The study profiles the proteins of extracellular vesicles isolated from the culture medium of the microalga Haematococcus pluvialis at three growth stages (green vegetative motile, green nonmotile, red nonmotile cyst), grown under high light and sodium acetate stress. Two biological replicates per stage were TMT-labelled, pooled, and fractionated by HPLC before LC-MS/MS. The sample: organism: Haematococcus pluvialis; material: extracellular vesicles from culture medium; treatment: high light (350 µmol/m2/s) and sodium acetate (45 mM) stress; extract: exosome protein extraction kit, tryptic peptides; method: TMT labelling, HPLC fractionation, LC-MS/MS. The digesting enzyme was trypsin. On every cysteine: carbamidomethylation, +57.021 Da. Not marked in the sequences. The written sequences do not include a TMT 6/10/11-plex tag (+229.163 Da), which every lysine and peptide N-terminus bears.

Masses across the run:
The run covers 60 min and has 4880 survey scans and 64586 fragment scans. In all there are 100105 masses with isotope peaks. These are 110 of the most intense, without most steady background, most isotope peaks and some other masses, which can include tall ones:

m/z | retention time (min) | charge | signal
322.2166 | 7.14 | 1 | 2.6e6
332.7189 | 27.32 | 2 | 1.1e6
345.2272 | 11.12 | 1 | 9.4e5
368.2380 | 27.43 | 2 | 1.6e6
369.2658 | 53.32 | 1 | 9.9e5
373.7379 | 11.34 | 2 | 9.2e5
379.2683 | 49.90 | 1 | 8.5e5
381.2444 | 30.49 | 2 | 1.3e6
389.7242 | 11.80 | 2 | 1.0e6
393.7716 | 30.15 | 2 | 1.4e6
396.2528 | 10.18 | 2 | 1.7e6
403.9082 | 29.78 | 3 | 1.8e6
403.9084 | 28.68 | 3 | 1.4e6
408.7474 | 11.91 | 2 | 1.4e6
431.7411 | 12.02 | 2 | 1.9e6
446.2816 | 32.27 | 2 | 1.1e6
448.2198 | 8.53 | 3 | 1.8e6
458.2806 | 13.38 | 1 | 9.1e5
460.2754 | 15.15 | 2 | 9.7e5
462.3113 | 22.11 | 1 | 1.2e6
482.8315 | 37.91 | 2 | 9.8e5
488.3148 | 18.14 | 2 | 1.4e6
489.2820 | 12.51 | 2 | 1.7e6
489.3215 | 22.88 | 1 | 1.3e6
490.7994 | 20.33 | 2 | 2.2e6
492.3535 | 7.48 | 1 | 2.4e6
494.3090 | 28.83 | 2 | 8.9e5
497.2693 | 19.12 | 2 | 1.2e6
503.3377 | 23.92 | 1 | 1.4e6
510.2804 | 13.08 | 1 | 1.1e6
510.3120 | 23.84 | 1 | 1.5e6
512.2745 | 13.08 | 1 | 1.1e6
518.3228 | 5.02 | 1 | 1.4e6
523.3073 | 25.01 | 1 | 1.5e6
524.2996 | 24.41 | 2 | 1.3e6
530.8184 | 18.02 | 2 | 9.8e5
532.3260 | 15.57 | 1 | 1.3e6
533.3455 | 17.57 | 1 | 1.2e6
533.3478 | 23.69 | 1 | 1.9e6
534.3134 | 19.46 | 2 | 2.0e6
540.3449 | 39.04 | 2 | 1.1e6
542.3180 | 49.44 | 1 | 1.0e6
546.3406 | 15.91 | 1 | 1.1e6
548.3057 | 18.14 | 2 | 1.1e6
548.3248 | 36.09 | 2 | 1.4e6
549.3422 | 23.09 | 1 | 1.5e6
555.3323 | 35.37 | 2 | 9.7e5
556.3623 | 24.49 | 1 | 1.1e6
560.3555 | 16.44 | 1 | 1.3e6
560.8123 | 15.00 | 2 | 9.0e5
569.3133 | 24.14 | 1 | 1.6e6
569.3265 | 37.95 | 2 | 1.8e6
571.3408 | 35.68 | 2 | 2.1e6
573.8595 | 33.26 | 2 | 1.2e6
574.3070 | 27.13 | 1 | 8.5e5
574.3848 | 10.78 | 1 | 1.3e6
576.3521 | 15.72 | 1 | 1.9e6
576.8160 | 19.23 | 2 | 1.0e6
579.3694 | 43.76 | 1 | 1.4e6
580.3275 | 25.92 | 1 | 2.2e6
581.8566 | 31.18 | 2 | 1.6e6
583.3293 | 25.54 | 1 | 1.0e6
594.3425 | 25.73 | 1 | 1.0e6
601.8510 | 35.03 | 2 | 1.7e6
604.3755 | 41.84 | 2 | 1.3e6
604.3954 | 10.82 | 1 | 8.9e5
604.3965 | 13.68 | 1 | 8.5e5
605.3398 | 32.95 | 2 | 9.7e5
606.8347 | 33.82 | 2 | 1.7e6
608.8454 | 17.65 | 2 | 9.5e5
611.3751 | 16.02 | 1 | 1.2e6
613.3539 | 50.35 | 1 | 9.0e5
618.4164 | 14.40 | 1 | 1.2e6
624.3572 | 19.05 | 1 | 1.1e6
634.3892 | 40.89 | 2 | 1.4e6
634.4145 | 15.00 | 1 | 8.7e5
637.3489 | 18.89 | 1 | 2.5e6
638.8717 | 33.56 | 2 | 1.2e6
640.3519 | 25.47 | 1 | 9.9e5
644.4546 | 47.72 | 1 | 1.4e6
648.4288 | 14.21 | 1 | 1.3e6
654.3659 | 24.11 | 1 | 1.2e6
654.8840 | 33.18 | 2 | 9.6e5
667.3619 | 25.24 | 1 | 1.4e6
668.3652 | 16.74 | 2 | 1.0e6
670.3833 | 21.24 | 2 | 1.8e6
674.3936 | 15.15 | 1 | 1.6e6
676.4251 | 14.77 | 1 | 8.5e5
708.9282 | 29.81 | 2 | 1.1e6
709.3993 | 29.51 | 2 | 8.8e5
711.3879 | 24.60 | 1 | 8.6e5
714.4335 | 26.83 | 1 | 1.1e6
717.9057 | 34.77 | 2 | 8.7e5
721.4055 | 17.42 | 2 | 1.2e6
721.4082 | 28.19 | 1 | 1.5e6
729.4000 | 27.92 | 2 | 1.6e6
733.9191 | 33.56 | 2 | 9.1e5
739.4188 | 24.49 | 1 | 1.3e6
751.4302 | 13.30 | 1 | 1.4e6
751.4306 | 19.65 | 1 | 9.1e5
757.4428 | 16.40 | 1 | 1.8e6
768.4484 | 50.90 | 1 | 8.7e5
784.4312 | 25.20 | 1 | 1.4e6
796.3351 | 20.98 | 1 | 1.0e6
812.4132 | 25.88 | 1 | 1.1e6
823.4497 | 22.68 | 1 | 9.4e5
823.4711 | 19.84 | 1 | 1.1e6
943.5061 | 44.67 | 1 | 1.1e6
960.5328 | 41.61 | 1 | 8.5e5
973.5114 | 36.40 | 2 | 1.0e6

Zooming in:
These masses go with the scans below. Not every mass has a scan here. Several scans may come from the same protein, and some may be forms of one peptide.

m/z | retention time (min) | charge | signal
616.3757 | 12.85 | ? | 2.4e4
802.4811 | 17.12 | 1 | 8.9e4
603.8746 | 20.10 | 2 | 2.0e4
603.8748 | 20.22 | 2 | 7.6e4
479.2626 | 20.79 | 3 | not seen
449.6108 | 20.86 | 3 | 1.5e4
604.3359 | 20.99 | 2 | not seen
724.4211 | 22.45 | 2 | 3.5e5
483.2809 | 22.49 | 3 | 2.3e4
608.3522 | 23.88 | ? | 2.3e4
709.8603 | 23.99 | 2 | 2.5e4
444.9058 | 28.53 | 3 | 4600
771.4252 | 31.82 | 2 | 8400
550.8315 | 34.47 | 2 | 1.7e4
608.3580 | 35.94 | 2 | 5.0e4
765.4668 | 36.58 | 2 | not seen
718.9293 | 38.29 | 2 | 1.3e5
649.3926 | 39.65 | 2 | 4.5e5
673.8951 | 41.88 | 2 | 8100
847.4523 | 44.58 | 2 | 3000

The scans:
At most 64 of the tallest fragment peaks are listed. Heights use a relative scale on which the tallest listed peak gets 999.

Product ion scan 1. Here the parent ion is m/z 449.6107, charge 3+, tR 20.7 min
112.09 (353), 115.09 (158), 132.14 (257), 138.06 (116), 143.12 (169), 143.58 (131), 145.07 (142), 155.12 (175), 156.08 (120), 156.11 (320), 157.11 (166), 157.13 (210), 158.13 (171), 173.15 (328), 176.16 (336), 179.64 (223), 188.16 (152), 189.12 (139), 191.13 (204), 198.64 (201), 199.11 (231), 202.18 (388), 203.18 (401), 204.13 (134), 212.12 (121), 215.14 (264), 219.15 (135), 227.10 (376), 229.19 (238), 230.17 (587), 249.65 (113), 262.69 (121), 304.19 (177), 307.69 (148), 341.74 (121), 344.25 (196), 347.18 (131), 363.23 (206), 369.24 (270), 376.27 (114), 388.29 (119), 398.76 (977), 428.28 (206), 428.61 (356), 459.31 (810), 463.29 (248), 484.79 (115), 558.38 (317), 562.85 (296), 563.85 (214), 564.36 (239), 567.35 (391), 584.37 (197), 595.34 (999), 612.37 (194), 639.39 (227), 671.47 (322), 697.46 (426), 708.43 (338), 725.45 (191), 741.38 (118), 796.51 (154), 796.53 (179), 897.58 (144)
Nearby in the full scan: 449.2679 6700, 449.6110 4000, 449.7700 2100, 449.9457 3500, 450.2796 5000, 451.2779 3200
Candidates, best first: not identified

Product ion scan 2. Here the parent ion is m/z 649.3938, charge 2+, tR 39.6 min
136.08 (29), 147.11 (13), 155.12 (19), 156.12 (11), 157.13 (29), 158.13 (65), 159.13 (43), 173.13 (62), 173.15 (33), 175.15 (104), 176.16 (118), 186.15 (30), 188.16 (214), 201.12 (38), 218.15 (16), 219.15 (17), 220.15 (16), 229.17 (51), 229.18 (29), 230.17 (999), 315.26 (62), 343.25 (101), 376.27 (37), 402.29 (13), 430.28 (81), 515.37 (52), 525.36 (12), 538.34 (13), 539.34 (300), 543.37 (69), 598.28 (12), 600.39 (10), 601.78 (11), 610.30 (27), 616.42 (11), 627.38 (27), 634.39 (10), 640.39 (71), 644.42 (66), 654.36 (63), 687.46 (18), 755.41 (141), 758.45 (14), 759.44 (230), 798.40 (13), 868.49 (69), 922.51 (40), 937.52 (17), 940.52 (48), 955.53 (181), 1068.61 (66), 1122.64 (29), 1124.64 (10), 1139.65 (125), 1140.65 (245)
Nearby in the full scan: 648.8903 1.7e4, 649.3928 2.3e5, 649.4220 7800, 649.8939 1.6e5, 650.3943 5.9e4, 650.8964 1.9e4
Candidates, best first: {"LSLTDYK": "99%"}
Ion assignments: imm. Y = 136.08; cleaved tag = 230.17; a(1) = 315.26; b(1) = 343.25; y(1) = 376.27; a(2) = 402.29; b(2) = 430.28; a(3) = 515.37; b(3)-H2O = 525.36; y(2) = 539.34; b(3) = 543.37; a(4) = 616.42; prec-H2O 2+ = 640.39; b(4) = 644.42; y(3) = 654.36; y(4) = 755.41; b(5) = 759.44; y(5) = 868.49; b(6) = 922.51; y(6)-H2O = 937.52; y(6) = 955.53

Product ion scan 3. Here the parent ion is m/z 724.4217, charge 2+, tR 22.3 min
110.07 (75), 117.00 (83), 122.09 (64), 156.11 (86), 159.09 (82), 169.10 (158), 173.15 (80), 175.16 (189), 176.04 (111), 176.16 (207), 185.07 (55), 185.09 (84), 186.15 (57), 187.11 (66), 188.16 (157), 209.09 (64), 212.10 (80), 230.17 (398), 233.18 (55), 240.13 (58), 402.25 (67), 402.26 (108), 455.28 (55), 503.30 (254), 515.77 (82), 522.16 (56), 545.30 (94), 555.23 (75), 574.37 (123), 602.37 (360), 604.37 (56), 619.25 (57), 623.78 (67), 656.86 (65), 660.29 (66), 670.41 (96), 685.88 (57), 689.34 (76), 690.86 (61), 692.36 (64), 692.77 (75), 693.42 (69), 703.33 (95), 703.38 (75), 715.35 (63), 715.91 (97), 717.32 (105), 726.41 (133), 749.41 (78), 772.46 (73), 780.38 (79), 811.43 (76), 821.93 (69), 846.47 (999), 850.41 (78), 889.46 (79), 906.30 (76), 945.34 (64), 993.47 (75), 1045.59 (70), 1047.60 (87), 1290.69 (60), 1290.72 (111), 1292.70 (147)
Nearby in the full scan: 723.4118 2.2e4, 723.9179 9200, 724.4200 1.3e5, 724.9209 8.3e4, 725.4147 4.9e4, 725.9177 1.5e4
Candidates, best first: {"TATVPAAACK": "90%"}
Ion assignments: cleaved tag = 230.17; PAA internal = 240.13; b(2) = 402.26; b(3) = 503.30; a(4) = 574.37; b(4) = 602.37; prec-NH3 2+ = 715.91; y(5) = 749.41; y(6) = 846.47

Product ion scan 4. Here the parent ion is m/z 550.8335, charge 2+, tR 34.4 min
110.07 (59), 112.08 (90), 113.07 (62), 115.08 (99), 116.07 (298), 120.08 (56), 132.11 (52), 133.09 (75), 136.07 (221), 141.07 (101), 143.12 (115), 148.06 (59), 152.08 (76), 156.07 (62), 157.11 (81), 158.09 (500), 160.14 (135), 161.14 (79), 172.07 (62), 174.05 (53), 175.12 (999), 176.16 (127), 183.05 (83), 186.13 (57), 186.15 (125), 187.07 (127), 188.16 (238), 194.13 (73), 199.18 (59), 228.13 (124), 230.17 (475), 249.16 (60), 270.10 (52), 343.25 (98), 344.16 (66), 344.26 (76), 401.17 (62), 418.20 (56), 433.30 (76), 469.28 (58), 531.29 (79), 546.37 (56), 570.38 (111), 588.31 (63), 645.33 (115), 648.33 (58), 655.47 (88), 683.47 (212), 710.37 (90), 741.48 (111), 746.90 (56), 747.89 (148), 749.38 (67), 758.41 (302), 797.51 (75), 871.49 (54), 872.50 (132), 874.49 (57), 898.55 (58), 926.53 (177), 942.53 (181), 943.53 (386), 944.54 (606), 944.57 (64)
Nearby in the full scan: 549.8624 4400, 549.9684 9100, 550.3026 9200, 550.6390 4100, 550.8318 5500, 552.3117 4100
Candidates, best first: {"LIGGLGGER": "99%"}
Ion assignments: y(1)-NH3 = 158.09; y(1) = 175.12; IGG internal = 228.13; cleaved tag = 230.17; b(1) = 343.25; y(3)-NH3 = 344.16; y(4)-NH3 = 401.17; y(4) = 418.20; y(5) = 531.29; b(4) = 570.38; y(6) = 588.31; y(7) = 645.33; a(5) = 655.47; b(5) = 683.47; y(8) = 758.41; b(7) = 797.51; a(8) = 898.55; b(8) = 926.53

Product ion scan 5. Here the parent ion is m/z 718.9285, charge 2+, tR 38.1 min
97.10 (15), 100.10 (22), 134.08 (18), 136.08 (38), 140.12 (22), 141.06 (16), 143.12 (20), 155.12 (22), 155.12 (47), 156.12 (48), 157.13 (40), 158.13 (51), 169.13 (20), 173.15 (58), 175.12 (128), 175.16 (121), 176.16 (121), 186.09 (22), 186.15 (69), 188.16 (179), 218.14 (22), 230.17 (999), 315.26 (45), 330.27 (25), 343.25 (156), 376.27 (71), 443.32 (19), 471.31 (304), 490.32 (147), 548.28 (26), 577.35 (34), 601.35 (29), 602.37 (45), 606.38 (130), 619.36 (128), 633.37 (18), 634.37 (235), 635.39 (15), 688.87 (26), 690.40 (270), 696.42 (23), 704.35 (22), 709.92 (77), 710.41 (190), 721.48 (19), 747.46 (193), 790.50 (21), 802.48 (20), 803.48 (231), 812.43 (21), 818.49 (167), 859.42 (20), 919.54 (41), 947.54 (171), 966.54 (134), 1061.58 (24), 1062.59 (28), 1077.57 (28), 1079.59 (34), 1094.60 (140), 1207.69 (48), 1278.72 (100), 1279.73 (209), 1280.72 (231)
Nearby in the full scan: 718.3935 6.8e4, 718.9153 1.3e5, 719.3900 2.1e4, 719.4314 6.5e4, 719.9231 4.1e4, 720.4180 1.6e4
Candidates, best first: {"LQYLAENK": "99%"}
Ion assignments: imm. Y = 136.08; cleaved tag = 230.17; a(1) = 315.26; b(1) = 343.25; y(1) = 376.27; a(2) = 443.32; b(2) = 471.31; y(2) = 490.32; y(3)-H2O = 601.35; a(3) = 606.38; y(3) = 619.36; b(3) = 634.37; y(4) = 690.40; prec-H2O 2+ = 709.92; prec-NH3 2+ = 710.41; b(4) = 747.46; a(5) = 790.50; y(5) = 803.48; b(5) = 818.49; a(6) = 919.54; b(6) = 947.54; y(6) = 966.54; b(7) = 1061.58; b(7) iso1 = 1062.59; y(7)-NH3 = 1077.57; y(7) = 1094.60

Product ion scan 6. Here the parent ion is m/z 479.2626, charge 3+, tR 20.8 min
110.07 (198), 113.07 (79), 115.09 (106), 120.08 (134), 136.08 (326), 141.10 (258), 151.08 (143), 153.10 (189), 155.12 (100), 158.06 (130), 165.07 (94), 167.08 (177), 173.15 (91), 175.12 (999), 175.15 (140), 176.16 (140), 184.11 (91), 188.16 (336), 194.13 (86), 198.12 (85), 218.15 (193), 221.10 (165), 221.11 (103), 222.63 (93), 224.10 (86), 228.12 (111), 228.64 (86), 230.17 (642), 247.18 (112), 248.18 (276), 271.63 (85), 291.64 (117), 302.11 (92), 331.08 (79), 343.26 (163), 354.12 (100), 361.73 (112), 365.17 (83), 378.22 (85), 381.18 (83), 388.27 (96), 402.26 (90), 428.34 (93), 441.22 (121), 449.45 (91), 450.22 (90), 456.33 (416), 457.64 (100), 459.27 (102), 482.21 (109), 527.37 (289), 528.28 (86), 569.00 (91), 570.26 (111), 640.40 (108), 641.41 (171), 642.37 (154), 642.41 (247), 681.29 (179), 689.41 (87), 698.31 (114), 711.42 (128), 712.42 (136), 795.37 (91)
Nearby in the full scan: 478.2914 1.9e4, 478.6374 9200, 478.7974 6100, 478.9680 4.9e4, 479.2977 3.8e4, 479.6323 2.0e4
Candidates, best first: {"LLANPQEHER": "95%"}
Ion assignments: imm. H = 110.07; y(1) = 175.12; y(3) 2+ = 221.11; cleaved tag = 230.17; b(1) = 343.26; a(2) = 428.34; y(3) = 441.22; b(2) = 456.33; y(8)-NH3 2+ = 482.21; b(3) = 527.37; y(4) = 570.26; b(4) = 641.41; y(5)-NH3 = 681.29; y(5) = 698.31; y(6) = 795.37

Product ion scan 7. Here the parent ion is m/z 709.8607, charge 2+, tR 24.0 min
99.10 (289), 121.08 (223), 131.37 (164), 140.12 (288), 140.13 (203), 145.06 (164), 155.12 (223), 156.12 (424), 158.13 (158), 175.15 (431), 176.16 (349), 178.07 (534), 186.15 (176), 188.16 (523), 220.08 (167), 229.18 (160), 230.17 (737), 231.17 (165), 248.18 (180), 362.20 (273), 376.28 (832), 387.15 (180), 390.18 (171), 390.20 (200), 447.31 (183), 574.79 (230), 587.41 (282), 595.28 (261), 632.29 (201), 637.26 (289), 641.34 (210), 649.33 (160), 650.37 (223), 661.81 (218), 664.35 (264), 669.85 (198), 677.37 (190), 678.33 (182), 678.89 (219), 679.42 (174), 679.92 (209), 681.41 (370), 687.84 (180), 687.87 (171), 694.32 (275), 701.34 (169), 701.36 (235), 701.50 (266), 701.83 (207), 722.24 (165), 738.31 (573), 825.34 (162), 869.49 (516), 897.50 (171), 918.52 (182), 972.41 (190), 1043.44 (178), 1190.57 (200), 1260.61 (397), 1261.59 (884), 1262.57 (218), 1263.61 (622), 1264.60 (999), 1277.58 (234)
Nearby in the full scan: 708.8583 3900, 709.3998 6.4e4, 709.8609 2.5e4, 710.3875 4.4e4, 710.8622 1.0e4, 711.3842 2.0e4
Candidates, best first: {"CCSTSFAK": "99%"}
Ion assignments: cleaved tag = 230.17; a(1) = 362.20; y(1) = 376.28; b(1) = 390.20; y(2) = 447.31; b(3) = 637.26; y(4) = 681.41; prec-NH3 2+ = 701.36; b(4) = 738.31; b(5) = 825.34; y(6) = 869.49; b(6) = 972.41; b(7) = 1043.44

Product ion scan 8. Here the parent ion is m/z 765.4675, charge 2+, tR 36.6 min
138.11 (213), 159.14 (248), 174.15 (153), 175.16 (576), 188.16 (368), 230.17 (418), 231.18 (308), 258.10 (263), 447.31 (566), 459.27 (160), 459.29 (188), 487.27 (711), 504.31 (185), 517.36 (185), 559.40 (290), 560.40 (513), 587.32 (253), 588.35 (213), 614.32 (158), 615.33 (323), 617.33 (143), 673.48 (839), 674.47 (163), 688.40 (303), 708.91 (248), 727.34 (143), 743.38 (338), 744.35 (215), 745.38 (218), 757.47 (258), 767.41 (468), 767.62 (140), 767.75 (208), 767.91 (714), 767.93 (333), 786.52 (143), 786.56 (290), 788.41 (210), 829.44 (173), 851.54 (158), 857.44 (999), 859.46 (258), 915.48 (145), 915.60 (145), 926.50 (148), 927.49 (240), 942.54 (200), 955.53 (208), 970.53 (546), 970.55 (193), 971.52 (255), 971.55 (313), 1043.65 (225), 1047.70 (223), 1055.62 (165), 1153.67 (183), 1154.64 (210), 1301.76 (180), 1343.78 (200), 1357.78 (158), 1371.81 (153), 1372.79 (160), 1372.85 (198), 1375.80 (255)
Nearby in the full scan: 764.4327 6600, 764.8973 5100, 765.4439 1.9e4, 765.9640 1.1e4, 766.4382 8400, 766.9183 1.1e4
Candidates, best first: {"QEQELLIAK": "99%"}
Ion assignments: cleaved tag = 230.17; y(2) = 447.31; a(2) = 459.27; b(2) = 487.27; y(3) = 560.40; a(3) = 587.32; b(3) = 615.33; y(4) = 673.48; b(4)-NH3 = 727.34; b(4) = 744.35; y(5) = 786.56; b(5) = 857.44; y(6) = 915.60; a(6) = 942.54; b(6) = 970.53; y(7) = 1043.65; b(8) = 1154.64

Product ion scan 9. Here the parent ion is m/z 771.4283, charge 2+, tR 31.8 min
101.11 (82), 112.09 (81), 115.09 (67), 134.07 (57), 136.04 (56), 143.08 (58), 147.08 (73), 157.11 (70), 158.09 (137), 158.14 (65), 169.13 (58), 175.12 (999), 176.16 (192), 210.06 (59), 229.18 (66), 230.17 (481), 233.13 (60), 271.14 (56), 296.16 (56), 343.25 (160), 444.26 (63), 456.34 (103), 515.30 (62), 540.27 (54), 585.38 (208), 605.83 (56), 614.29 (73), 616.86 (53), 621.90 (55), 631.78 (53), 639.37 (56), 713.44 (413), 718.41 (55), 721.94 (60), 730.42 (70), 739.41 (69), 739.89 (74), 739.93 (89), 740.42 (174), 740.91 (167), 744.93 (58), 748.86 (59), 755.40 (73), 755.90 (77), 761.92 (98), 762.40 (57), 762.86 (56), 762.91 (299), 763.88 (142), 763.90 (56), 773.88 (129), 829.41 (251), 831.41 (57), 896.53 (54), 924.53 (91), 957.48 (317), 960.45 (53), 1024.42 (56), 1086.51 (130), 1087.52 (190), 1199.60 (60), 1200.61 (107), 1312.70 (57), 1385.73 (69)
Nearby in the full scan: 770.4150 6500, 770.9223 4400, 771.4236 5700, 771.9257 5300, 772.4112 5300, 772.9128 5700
Candidates, best first: {"LLEQPNSQLDR": "99%"}
Ion assignments: y(1)-H2O = 157.11; y(1)-NH3 = 158.09; y(1) = 175.12; cleaved tag = 230.17; b(1) = 343.25; b(2) = 456.34; PNSQL internal = 540.27; b(3) = 585.38; b(4) = 713.44; prec-NH3 2+ = 762.91; y(7) = 829.41; b(6) = 924.53; y(8) = 957.48; y(9) = 1086.51; y(10) = 1199.60

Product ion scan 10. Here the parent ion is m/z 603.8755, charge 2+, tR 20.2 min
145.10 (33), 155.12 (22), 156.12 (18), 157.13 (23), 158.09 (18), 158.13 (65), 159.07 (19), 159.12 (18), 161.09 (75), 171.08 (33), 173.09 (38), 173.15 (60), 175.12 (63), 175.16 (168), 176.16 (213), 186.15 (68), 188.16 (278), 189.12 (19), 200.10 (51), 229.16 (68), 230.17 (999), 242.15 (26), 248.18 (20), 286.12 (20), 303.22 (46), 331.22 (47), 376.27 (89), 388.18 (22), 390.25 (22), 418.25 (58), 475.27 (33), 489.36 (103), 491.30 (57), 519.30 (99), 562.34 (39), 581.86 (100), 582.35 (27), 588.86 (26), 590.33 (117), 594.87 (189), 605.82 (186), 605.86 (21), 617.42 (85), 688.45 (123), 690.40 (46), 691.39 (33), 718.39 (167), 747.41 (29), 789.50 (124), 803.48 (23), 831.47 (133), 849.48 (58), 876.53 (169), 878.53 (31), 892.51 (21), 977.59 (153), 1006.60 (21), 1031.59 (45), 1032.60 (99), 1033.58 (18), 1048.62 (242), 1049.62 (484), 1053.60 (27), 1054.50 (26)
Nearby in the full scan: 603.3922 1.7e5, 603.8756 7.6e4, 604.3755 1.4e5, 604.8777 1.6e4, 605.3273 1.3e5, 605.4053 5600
Candidates, best first: {"TSTAQLK": "99%"}
Ion assignments: cleaved tag = 230.17; a(1) = 303.22; b(1) = 331.22; y(1) = 376.27; a(2) = 390.25; b(2) = 418.25; y(2) = 489.36; a(3) = 491.30; b(3) = 519.30; a(4) = 562.34; b(4) = 590.33; prec-H2O 2+ = 594.87; y(3) = 617.42; y(4) = 688.45; a(5) = 690.40; b(5) = 718.39; y(5) = 789.50; a(6) = 803.48; b(6) = 831.47; y(6) = 876.53

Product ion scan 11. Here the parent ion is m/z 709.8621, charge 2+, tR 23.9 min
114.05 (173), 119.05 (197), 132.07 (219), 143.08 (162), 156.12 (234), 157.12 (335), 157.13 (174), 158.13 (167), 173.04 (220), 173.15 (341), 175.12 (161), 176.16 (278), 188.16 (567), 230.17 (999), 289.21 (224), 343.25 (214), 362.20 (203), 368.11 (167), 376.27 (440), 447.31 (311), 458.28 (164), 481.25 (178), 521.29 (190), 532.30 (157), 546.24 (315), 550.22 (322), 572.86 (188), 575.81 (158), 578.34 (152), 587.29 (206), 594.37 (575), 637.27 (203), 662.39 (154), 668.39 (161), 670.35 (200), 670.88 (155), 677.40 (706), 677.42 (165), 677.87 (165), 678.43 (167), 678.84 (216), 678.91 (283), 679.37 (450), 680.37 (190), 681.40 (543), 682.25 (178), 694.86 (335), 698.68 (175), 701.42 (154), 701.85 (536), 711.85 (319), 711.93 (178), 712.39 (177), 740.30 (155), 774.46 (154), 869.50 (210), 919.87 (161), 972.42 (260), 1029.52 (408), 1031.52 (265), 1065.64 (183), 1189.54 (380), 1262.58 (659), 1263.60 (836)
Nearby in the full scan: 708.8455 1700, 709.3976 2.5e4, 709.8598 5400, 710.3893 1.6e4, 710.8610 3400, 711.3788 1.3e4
The same precursor as scan 7 and at about the same time. Recurring here: scan 7's b(3), b(6), y(1), y(2), y(4) and y(6).
Candidates, best first: {"CCSTSFAK": "99%"}
Ion assignments: cleaved tag = 230.17; a(1) = 362.20; y(1) = 376.27; y(2) = 447.31; b(2) = 550.22; y(3) = 594.37; b(3) = 637.27; y(4) = 681.40; y(6) = 869.50; b(6) = 972.42; y(7) = 1029.52

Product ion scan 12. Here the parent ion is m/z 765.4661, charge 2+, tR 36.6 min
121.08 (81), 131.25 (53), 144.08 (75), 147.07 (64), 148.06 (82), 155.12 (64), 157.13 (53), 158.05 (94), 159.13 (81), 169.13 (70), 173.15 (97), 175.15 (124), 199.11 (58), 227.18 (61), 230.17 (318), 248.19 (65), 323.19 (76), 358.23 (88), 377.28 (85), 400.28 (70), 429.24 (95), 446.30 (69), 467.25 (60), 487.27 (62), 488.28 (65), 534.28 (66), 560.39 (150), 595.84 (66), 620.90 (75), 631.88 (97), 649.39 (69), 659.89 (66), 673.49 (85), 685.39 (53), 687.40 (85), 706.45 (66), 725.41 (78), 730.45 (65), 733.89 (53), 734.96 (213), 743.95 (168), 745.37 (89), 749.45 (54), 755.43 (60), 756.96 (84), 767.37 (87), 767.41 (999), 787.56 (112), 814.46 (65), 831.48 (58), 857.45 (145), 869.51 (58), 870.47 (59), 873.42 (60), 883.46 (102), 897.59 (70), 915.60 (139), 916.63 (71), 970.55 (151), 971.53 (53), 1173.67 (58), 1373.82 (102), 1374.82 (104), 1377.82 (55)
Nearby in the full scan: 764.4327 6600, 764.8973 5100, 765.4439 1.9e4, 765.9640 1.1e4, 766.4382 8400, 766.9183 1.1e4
Same precursor as scan 8 and at about the same time. Recurring here: scan 8's b(2), b(5), b(6), y(3), y(4) and y(6).
Candidates, best first: {"QEQELLIAK": "98%"}
Ion assignments: cleaved tag = 230.17; b(1) = 358.23; b(2) = 487.27; y(3) = 560.39; y(4) = 673.49; prec-NH3 2+ = 756.96; b(5) = 857.45; y(6)-H2O = 897.59; y(6) = 915.60; b(6) = 970.55

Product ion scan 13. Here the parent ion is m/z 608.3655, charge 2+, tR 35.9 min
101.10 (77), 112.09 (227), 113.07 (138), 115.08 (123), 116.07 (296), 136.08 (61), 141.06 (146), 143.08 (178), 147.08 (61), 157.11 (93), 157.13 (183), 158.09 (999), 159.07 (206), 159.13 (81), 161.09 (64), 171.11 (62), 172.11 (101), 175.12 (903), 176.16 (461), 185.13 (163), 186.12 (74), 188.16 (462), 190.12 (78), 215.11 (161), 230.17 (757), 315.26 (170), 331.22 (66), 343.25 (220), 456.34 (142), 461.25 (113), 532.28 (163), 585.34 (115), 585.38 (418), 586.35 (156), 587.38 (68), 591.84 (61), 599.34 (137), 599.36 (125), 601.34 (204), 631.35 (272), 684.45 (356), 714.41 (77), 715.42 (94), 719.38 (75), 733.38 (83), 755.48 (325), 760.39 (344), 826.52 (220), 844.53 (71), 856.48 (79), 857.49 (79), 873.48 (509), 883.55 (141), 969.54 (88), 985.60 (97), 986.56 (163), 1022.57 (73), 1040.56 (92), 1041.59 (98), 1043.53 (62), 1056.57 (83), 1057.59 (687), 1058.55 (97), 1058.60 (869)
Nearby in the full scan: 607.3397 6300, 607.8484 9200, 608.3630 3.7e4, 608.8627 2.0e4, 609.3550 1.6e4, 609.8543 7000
Candidates, best first: {"LLEVAAGTGR": "99%"}
Ion assignments: imm. R-NH3 = 112.09; GT-H2O internal = 141.06; AA internal = 143.08; y(1)-H2O = 157.11; y(1)-NH3 = 158.09; GT internal = 159.07; VA internal = 171.11; y(1) = 175.12; y(2)-NH3 = 215.11; cleaved tag = 230.17; a(1) = 315.26; b(1) = 343.25; b(2) = 456.34; y(5) = 461.25; y(6) = 532.28; b(3) = 585.38; prec-H2O 2+ = 599.36; y(7) = 631.35; b(4) = 684.45; b(5) = 755.48; y(8) = 760.39; b(6) = 826.52; y(9) = 873.48; b(7) = 883.55

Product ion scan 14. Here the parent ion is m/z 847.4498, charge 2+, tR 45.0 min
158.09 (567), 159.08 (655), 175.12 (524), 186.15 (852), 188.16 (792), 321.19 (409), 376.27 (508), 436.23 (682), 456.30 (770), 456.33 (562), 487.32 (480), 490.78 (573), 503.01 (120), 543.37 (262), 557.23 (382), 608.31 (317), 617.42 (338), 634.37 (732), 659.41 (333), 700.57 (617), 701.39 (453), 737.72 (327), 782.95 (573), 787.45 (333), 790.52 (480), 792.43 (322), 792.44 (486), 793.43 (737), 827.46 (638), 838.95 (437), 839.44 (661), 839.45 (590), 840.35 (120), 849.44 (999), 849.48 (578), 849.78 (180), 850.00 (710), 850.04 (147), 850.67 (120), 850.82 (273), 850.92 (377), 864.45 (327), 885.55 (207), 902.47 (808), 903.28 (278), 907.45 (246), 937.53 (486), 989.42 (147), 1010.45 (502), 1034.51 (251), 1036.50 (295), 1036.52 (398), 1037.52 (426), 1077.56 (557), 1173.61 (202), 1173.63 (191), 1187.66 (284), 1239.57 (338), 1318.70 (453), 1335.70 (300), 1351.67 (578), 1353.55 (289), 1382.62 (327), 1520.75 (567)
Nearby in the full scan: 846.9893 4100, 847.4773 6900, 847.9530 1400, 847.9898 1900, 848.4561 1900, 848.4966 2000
Candidates, best first: {"LLSDEDIASFQAR": "99%"}
Ion assignments: y(1)-NH3 = 158.09; b(2) = 456.33; b(3) = 543.37; y(5) = 608.31; b(5) = 787.45; y(7) = 792.43; prec-NH3 2+ = 838.95; prec-NH3 2+ iso1 = 839.45; b(6) = 902.47; y(8) = 907.45; y(9) = 1036.50; b(9) = 1173.61; y(12) = 1351.67

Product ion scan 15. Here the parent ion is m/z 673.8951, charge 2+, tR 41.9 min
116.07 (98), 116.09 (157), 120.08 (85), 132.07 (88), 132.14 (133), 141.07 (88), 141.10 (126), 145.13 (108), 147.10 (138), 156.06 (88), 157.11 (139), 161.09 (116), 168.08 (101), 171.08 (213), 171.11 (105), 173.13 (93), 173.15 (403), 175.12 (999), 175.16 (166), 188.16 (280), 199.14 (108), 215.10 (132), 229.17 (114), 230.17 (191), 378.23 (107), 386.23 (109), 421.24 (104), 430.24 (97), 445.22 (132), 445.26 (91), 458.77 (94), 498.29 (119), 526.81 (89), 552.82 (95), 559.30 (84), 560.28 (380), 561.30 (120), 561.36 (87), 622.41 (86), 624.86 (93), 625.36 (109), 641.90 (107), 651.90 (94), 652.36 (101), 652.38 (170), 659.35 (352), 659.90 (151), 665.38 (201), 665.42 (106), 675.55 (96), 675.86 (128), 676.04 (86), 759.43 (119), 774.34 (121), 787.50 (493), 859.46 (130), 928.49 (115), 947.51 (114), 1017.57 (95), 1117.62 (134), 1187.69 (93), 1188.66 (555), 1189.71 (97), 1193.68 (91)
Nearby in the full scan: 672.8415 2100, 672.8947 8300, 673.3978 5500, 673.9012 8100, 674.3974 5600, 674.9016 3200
Candidates, best first: {"TNDVVTSLLR": "99%"}
Ion assignments: y(1)-H2O = 157.11; y(1) = 175.12; b(2) = 445.26; b(3) = 560.28; b(4) = 659.35; prec-NH3 2+ = 665.38; y(7) = 787.50; b(7)-H2O = 928.49

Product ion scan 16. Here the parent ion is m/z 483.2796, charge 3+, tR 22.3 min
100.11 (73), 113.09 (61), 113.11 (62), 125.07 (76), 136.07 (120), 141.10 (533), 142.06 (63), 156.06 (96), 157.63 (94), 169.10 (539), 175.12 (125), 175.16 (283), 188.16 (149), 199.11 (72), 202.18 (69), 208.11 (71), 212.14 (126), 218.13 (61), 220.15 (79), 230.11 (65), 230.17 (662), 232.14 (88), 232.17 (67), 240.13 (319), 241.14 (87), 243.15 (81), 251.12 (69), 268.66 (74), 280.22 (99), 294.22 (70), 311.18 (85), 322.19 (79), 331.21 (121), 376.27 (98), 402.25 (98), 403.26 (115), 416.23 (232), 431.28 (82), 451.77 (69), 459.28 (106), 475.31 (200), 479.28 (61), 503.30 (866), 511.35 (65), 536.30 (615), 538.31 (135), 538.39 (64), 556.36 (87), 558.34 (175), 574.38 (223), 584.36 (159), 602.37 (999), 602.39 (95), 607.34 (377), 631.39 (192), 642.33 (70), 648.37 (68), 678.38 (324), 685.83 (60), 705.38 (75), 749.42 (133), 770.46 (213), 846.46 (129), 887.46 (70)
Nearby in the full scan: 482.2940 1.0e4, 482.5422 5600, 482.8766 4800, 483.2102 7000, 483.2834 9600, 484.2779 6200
Same neutral mass as scan 3, in a different charge state and at about the same time. The peaks in common include scan 3's b(2), b(3), b(4), y(5) and y(6).
Candidates, best first: {"TATVPAAACK": "99%"}
Ion assignments: cleaved tag = 230.17; PAA internal = 240.13; y(2) 2+ = 268.66; y(1) = 376.27; b(2) = 402.25; a(3) = 475.31; b(3) = 503.30; y(2) = 536.30; a(4) = 574.38; b(4)-H2O = 584.36; b(4) = 602.37; y(3) = 607.34; y(4) = 678.38; y(5) = 749.42; b(6) = 770.46; y(6) = 846.46

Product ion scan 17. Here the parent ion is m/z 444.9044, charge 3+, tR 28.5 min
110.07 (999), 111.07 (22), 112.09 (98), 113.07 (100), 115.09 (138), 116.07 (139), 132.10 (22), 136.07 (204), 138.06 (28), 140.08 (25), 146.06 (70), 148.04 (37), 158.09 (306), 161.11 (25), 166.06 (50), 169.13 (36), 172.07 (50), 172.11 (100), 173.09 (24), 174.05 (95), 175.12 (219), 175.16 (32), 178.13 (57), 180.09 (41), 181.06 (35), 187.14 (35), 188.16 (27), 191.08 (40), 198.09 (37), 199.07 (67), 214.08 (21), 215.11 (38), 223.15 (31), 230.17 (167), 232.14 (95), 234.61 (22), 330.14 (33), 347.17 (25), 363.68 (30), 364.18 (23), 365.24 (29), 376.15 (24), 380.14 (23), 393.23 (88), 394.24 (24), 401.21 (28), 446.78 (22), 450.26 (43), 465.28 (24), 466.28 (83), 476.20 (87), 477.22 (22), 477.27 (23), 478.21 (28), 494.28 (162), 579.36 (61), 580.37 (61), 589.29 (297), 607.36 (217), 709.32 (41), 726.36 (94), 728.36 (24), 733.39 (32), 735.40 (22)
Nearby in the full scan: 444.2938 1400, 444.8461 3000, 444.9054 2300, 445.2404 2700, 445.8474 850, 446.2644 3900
Candidates, best first: {"YTLHLEDGR": "99%"}
Ion assignments: imm. H = 110.07; imm. R-NH3 = 112.09; imm. Y = 136.07; y(1)-NH3 = 158.09; y(1) = 175.12; y(2)-NH3 = 215.11; cleaved tag = 230.17; y(2) = 232.14; y(3)-NH3 = 330.14; y(3) = 347.17; y(6) 2+ = 363.68; a(1) = 365.24; b(1) = 393.23; TLHL internal = 465.28; a(2) = 466.28; y(4) = 476.20; b(2) = 494.28; a(3) = 579.36; y(5) = 589.29; b(3) = 607.36; y(6)-NH3 = 709.32; y(6) = 726.36

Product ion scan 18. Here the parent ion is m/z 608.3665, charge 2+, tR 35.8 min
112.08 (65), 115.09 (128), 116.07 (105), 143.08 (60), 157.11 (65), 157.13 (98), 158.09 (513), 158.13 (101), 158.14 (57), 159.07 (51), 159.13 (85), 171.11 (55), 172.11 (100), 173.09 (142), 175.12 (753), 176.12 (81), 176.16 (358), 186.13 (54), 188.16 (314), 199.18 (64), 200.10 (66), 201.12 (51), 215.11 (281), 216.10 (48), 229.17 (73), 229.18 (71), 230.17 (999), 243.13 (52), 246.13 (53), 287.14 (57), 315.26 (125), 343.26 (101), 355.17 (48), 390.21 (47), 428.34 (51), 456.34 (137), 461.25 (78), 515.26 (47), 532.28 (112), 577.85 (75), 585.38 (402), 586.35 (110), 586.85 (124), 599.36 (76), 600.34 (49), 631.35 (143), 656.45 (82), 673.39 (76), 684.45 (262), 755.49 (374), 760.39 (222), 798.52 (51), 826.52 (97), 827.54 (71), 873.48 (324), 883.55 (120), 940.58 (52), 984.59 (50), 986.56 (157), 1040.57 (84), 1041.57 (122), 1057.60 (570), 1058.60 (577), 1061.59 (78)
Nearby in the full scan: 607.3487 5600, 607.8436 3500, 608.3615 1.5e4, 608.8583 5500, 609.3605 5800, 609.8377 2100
The same precursor as scan 13 and at about the same time. The peaks in common include scan 13's b(6), b(7), y(1), y(5), y(6), y(7), y(8) and y(9).
Candidates, best first: {"LLEVAAGTGR": "99%"}
Ion assignments: AA-CO internal = 115.09; AA internal = 143.08; y(1)-H2O = 157.11; y(1)-NH3 = 158.09; y(1) = 175.12; AAG internal = 200.10; y(2)-NH3 = 215.11; GTG internal = 216.10; cleaved tag = 230.17; LE internal = 243.13; AGTG internal = 287.14; a(1) = 315.26; b(1) = 343.26; y(4) = 390.21; a(2) = 428.34; b(2) = 456.34; y(5) = 461.25; y(6)-NH3 = 515.26; y(6) = 532.28; b(3) = 585.38; prec-H2O 2+ = 599.36; y(7) = 631.35; b(4) = 684.45; b(5) = 755.49; y(8) = 760.39; a(6) = 798.52; b(6) = 826.52; y(9) = 873.48; b(7) = 883.55; b(8) = 984.59

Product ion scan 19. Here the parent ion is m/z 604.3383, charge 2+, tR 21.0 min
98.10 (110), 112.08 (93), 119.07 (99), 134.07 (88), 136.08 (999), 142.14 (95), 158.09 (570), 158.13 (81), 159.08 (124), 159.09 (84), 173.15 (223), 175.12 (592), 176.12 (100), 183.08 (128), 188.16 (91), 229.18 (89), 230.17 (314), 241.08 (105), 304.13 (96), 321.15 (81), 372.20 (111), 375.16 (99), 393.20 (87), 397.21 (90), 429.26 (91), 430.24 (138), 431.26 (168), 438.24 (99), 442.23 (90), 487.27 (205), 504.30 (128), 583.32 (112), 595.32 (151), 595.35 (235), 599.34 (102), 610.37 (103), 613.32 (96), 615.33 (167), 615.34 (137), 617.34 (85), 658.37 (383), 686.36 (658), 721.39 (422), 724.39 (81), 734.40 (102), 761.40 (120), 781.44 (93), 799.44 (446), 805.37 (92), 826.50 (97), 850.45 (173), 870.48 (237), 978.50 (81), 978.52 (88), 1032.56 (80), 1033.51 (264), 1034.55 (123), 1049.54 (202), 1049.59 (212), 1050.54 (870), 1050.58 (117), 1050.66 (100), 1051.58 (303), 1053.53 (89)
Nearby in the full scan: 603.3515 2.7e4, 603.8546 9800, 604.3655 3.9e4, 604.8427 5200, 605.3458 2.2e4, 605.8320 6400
Candidates, best first: {"QEQALAYR": "90%"}
Ion assignments: imm. Y = 136.08; y(1)-NH3 = 158.09; y(1) = 175.12; cleaved tag = 230.17; y(2)-NH3 = 321.15; EQAL internal = 442.23; b(2) = 487.27; prec-H2O 2+ = 595.32; b(3) = 615.33; b(4) = 686.36; y(6) = 721.39; b(5)-H2O = 781.44; b(5) = 799.44; b(6) = 870.48

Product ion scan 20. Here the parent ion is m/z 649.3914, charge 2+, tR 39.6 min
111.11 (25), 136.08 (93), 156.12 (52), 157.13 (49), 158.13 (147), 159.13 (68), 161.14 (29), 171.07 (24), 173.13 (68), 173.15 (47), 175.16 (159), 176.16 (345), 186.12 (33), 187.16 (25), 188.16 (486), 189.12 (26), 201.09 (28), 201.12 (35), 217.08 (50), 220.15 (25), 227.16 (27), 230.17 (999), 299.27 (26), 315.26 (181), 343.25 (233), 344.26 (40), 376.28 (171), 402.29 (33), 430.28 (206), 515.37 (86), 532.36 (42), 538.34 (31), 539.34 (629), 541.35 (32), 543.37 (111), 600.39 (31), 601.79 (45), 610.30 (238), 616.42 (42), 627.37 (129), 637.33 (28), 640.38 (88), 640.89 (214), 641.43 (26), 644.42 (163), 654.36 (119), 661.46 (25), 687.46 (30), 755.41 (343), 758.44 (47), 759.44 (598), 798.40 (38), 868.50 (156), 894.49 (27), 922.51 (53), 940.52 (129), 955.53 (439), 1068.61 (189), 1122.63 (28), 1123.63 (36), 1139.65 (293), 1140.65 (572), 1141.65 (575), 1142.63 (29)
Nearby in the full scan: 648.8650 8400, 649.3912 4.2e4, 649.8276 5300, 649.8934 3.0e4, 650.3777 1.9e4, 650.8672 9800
Same precursor as scan 2 and at about the same time. Shared peaks include that scan's b(5), b(6), y(1), y(2), y(3), y(4), y(5) and y(6).
Candidates, best first: {"LSLTDYK": "99%"}
Ion assignments: imm. Y = 136.08; SL internal = 201.12; cleaved tag = 230.17; a(1) = 315.26; b(1) = 343.25; y(1) = 376.28; a(2) = 402.29; b(2) = 430.28; a(3) = 515.37; y(2) = 539.34; b(3) = 543.37; a(4) = 616.42; prec-H2O 2+ = 640.38; b(4) = 644.42; y(3) = 654.36; y(4) = 755.41; b(5) = 759.44; y(5) = 868.50; b(6) = 922.51; y(6) = 955.53

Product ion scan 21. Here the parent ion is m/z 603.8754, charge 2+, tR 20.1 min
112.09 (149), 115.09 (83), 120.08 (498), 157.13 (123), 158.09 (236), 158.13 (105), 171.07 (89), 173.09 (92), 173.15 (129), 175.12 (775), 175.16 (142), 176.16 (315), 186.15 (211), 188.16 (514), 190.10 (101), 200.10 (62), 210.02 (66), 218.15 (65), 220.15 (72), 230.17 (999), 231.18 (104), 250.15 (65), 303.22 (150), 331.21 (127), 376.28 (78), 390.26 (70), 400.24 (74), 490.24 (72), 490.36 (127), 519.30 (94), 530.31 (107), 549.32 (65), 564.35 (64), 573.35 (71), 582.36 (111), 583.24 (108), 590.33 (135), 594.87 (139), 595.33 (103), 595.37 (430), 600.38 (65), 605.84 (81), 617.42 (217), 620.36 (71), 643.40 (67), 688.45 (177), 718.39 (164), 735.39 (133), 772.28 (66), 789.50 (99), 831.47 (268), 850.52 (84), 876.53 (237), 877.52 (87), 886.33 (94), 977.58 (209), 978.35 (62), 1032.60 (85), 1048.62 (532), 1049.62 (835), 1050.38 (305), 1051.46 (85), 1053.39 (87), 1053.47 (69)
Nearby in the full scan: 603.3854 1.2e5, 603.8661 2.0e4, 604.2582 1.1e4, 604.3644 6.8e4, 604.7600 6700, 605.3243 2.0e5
The same precursor as scan 10 and at about the same time. The peaks in common include scan 10's b(4), b(5), b(6), y(1), y(3), y(4), y(5) and y(6).
Candidates, best first: {"TSTAQLK": "98%"}
Ion assignments: cleaved tag = 230.17; a(1) = 303.22; b(1) = 331.21; y(1) = 376.28; a(2) = 390.26; b(2)-H2O = 400.24; b(3) = 519.30; b(4) = 590.33; prec-H2O 2+ = 594.87; prec-NH3 2+ = 595.37; y(3)-NH3 = 600.38; y(3) = 617.42; y(4) = 688.45; b(5) = 718.39; y(5) = 789.50; b(6) = 831.47; y(6) = 876.53

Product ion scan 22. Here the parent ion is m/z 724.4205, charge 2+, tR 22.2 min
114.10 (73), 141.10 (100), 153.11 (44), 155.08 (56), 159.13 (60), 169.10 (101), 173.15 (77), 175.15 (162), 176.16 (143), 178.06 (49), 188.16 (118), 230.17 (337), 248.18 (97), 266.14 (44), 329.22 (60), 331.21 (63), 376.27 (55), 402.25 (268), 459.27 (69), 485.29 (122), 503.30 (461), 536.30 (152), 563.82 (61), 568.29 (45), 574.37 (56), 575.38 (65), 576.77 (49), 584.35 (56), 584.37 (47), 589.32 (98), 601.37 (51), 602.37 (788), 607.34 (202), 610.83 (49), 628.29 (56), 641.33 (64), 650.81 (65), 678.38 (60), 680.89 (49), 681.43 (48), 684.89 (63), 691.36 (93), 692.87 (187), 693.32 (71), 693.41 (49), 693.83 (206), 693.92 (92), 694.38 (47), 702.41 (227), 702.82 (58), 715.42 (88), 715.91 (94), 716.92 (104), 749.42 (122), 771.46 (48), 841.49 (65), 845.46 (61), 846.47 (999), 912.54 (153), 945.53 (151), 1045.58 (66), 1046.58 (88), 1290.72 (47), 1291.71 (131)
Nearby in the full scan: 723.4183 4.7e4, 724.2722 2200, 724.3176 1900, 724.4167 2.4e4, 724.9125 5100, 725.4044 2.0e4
The same precursor as scan 3 and at about the same time. Shared peaks include scan 3's b(2), b(3), b(4), y(5) and y(6).
Candidates, best first: {"TATVPAAACK": "99%"}
Ion assignments: PA-CO internal = 141.10; PA internal = 169.10; cleaved tag = 230.17; b(1) = 331.21; y(1) = 376.27; b(2) = 402.25; b(3)-H2O = 485.29; b(3) = 503.30; y(2) = 536.30; a(4) = 574.37; b(4) = 602.37; y(3) = 607.34; y(4) = 678.38; prec-H2O 2+ = 715.42; prec-H2O 2+ iso1 = 715.91; y(5) = 749.42; b(7) = 841.49; y(6) = 846.47; b(8) = 912.54; y(7) = 945.53; y(8) = 1046.58

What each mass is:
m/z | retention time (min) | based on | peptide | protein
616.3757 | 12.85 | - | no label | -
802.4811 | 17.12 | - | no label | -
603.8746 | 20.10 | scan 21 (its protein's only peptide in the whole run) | TSTAQLK | Calcium-dependent protein kinase (A0A699ZFJ7) (rests on one peptide)
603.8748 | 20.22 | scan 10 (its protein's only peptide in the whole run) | TSTAQLK | Calcium-dependent protein kinase (A0A699ZFJ7) (rests on one peptide)
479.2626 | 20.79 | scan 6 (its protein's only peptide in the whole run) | LLANPQEHER | Coenzyme Q-binding protein COQ10 START domain-containing protein (A0A699YBC4) (rests on one peptide)
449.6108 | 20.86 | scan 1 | no label | -
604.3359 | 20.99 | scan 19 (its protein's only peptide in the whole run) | QEQALAYR | Uncharacterized protein (A0A699ZBU5) (rests on one peptide)
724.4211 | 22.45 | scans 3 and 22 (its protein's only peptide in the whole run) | TATVPAAACK | 60S ribosomal protein L18a (A0A6A0AKB0) (rests on one peptide)
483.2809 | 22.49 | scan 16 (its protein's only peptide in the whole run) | TATVPAAACK | 60S ribosomal protein L18a (A0A6A0AKB0) (rests on one peptide)
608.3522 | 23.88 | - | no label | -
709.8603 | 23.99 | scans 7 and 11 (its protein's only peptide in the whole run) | CCSTSFAK | Pherophorin domain-containing protein (A0A699Z3F3) (rests on one peptide)
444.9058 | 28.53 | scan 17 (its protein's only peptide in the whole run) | YTLHLEDGR | Tub domain-containing protein (A0A699ZPA9) (rests on one peptide)
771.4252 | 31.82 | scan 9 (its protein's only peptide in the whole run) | LLEQPNSQLDR | TOG domain-containing protein (A0A699YFI8) (rests on one peptide)
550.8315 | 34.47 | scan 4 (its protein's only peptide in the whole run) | LIGGLGGER | Dynein heavy chain (A0A699ZR57) (rests on one peptide)
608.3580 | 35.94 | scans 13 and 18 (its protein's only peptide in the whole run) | LLEVAAGTGR | Methyltransf_25 domain-containing protein (A0A699ZI56) (rests on one peptide)
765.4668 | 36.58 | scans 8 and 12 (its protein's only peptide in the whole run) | QEQELLIAK | Intraflagellar transport particle protein IFT20 (A0A699Z557) (rests on one peptide)
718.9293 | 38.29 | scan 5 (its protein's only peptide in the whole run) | LQYLAENK | Uncharacterized protein (A0A699ZWR2) (rests on one peptide)
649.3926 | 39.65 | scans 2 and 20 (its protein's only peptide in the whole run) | LSLTDYK | Ribosomal_L14e domain-containing protein (A0A6A0A540) (rests on one peptide)
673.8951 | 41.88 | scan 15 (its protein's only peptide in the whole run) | TNDVVTSLLR | P-type ATPase A domain-containing protein (A0A699YRE9) (rests on one peptide)
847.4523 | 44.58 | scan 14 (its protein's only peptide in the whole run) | LLSDEDIASFQAR | isocitrate lyase (A0A6A0A906) (rests on one peptide)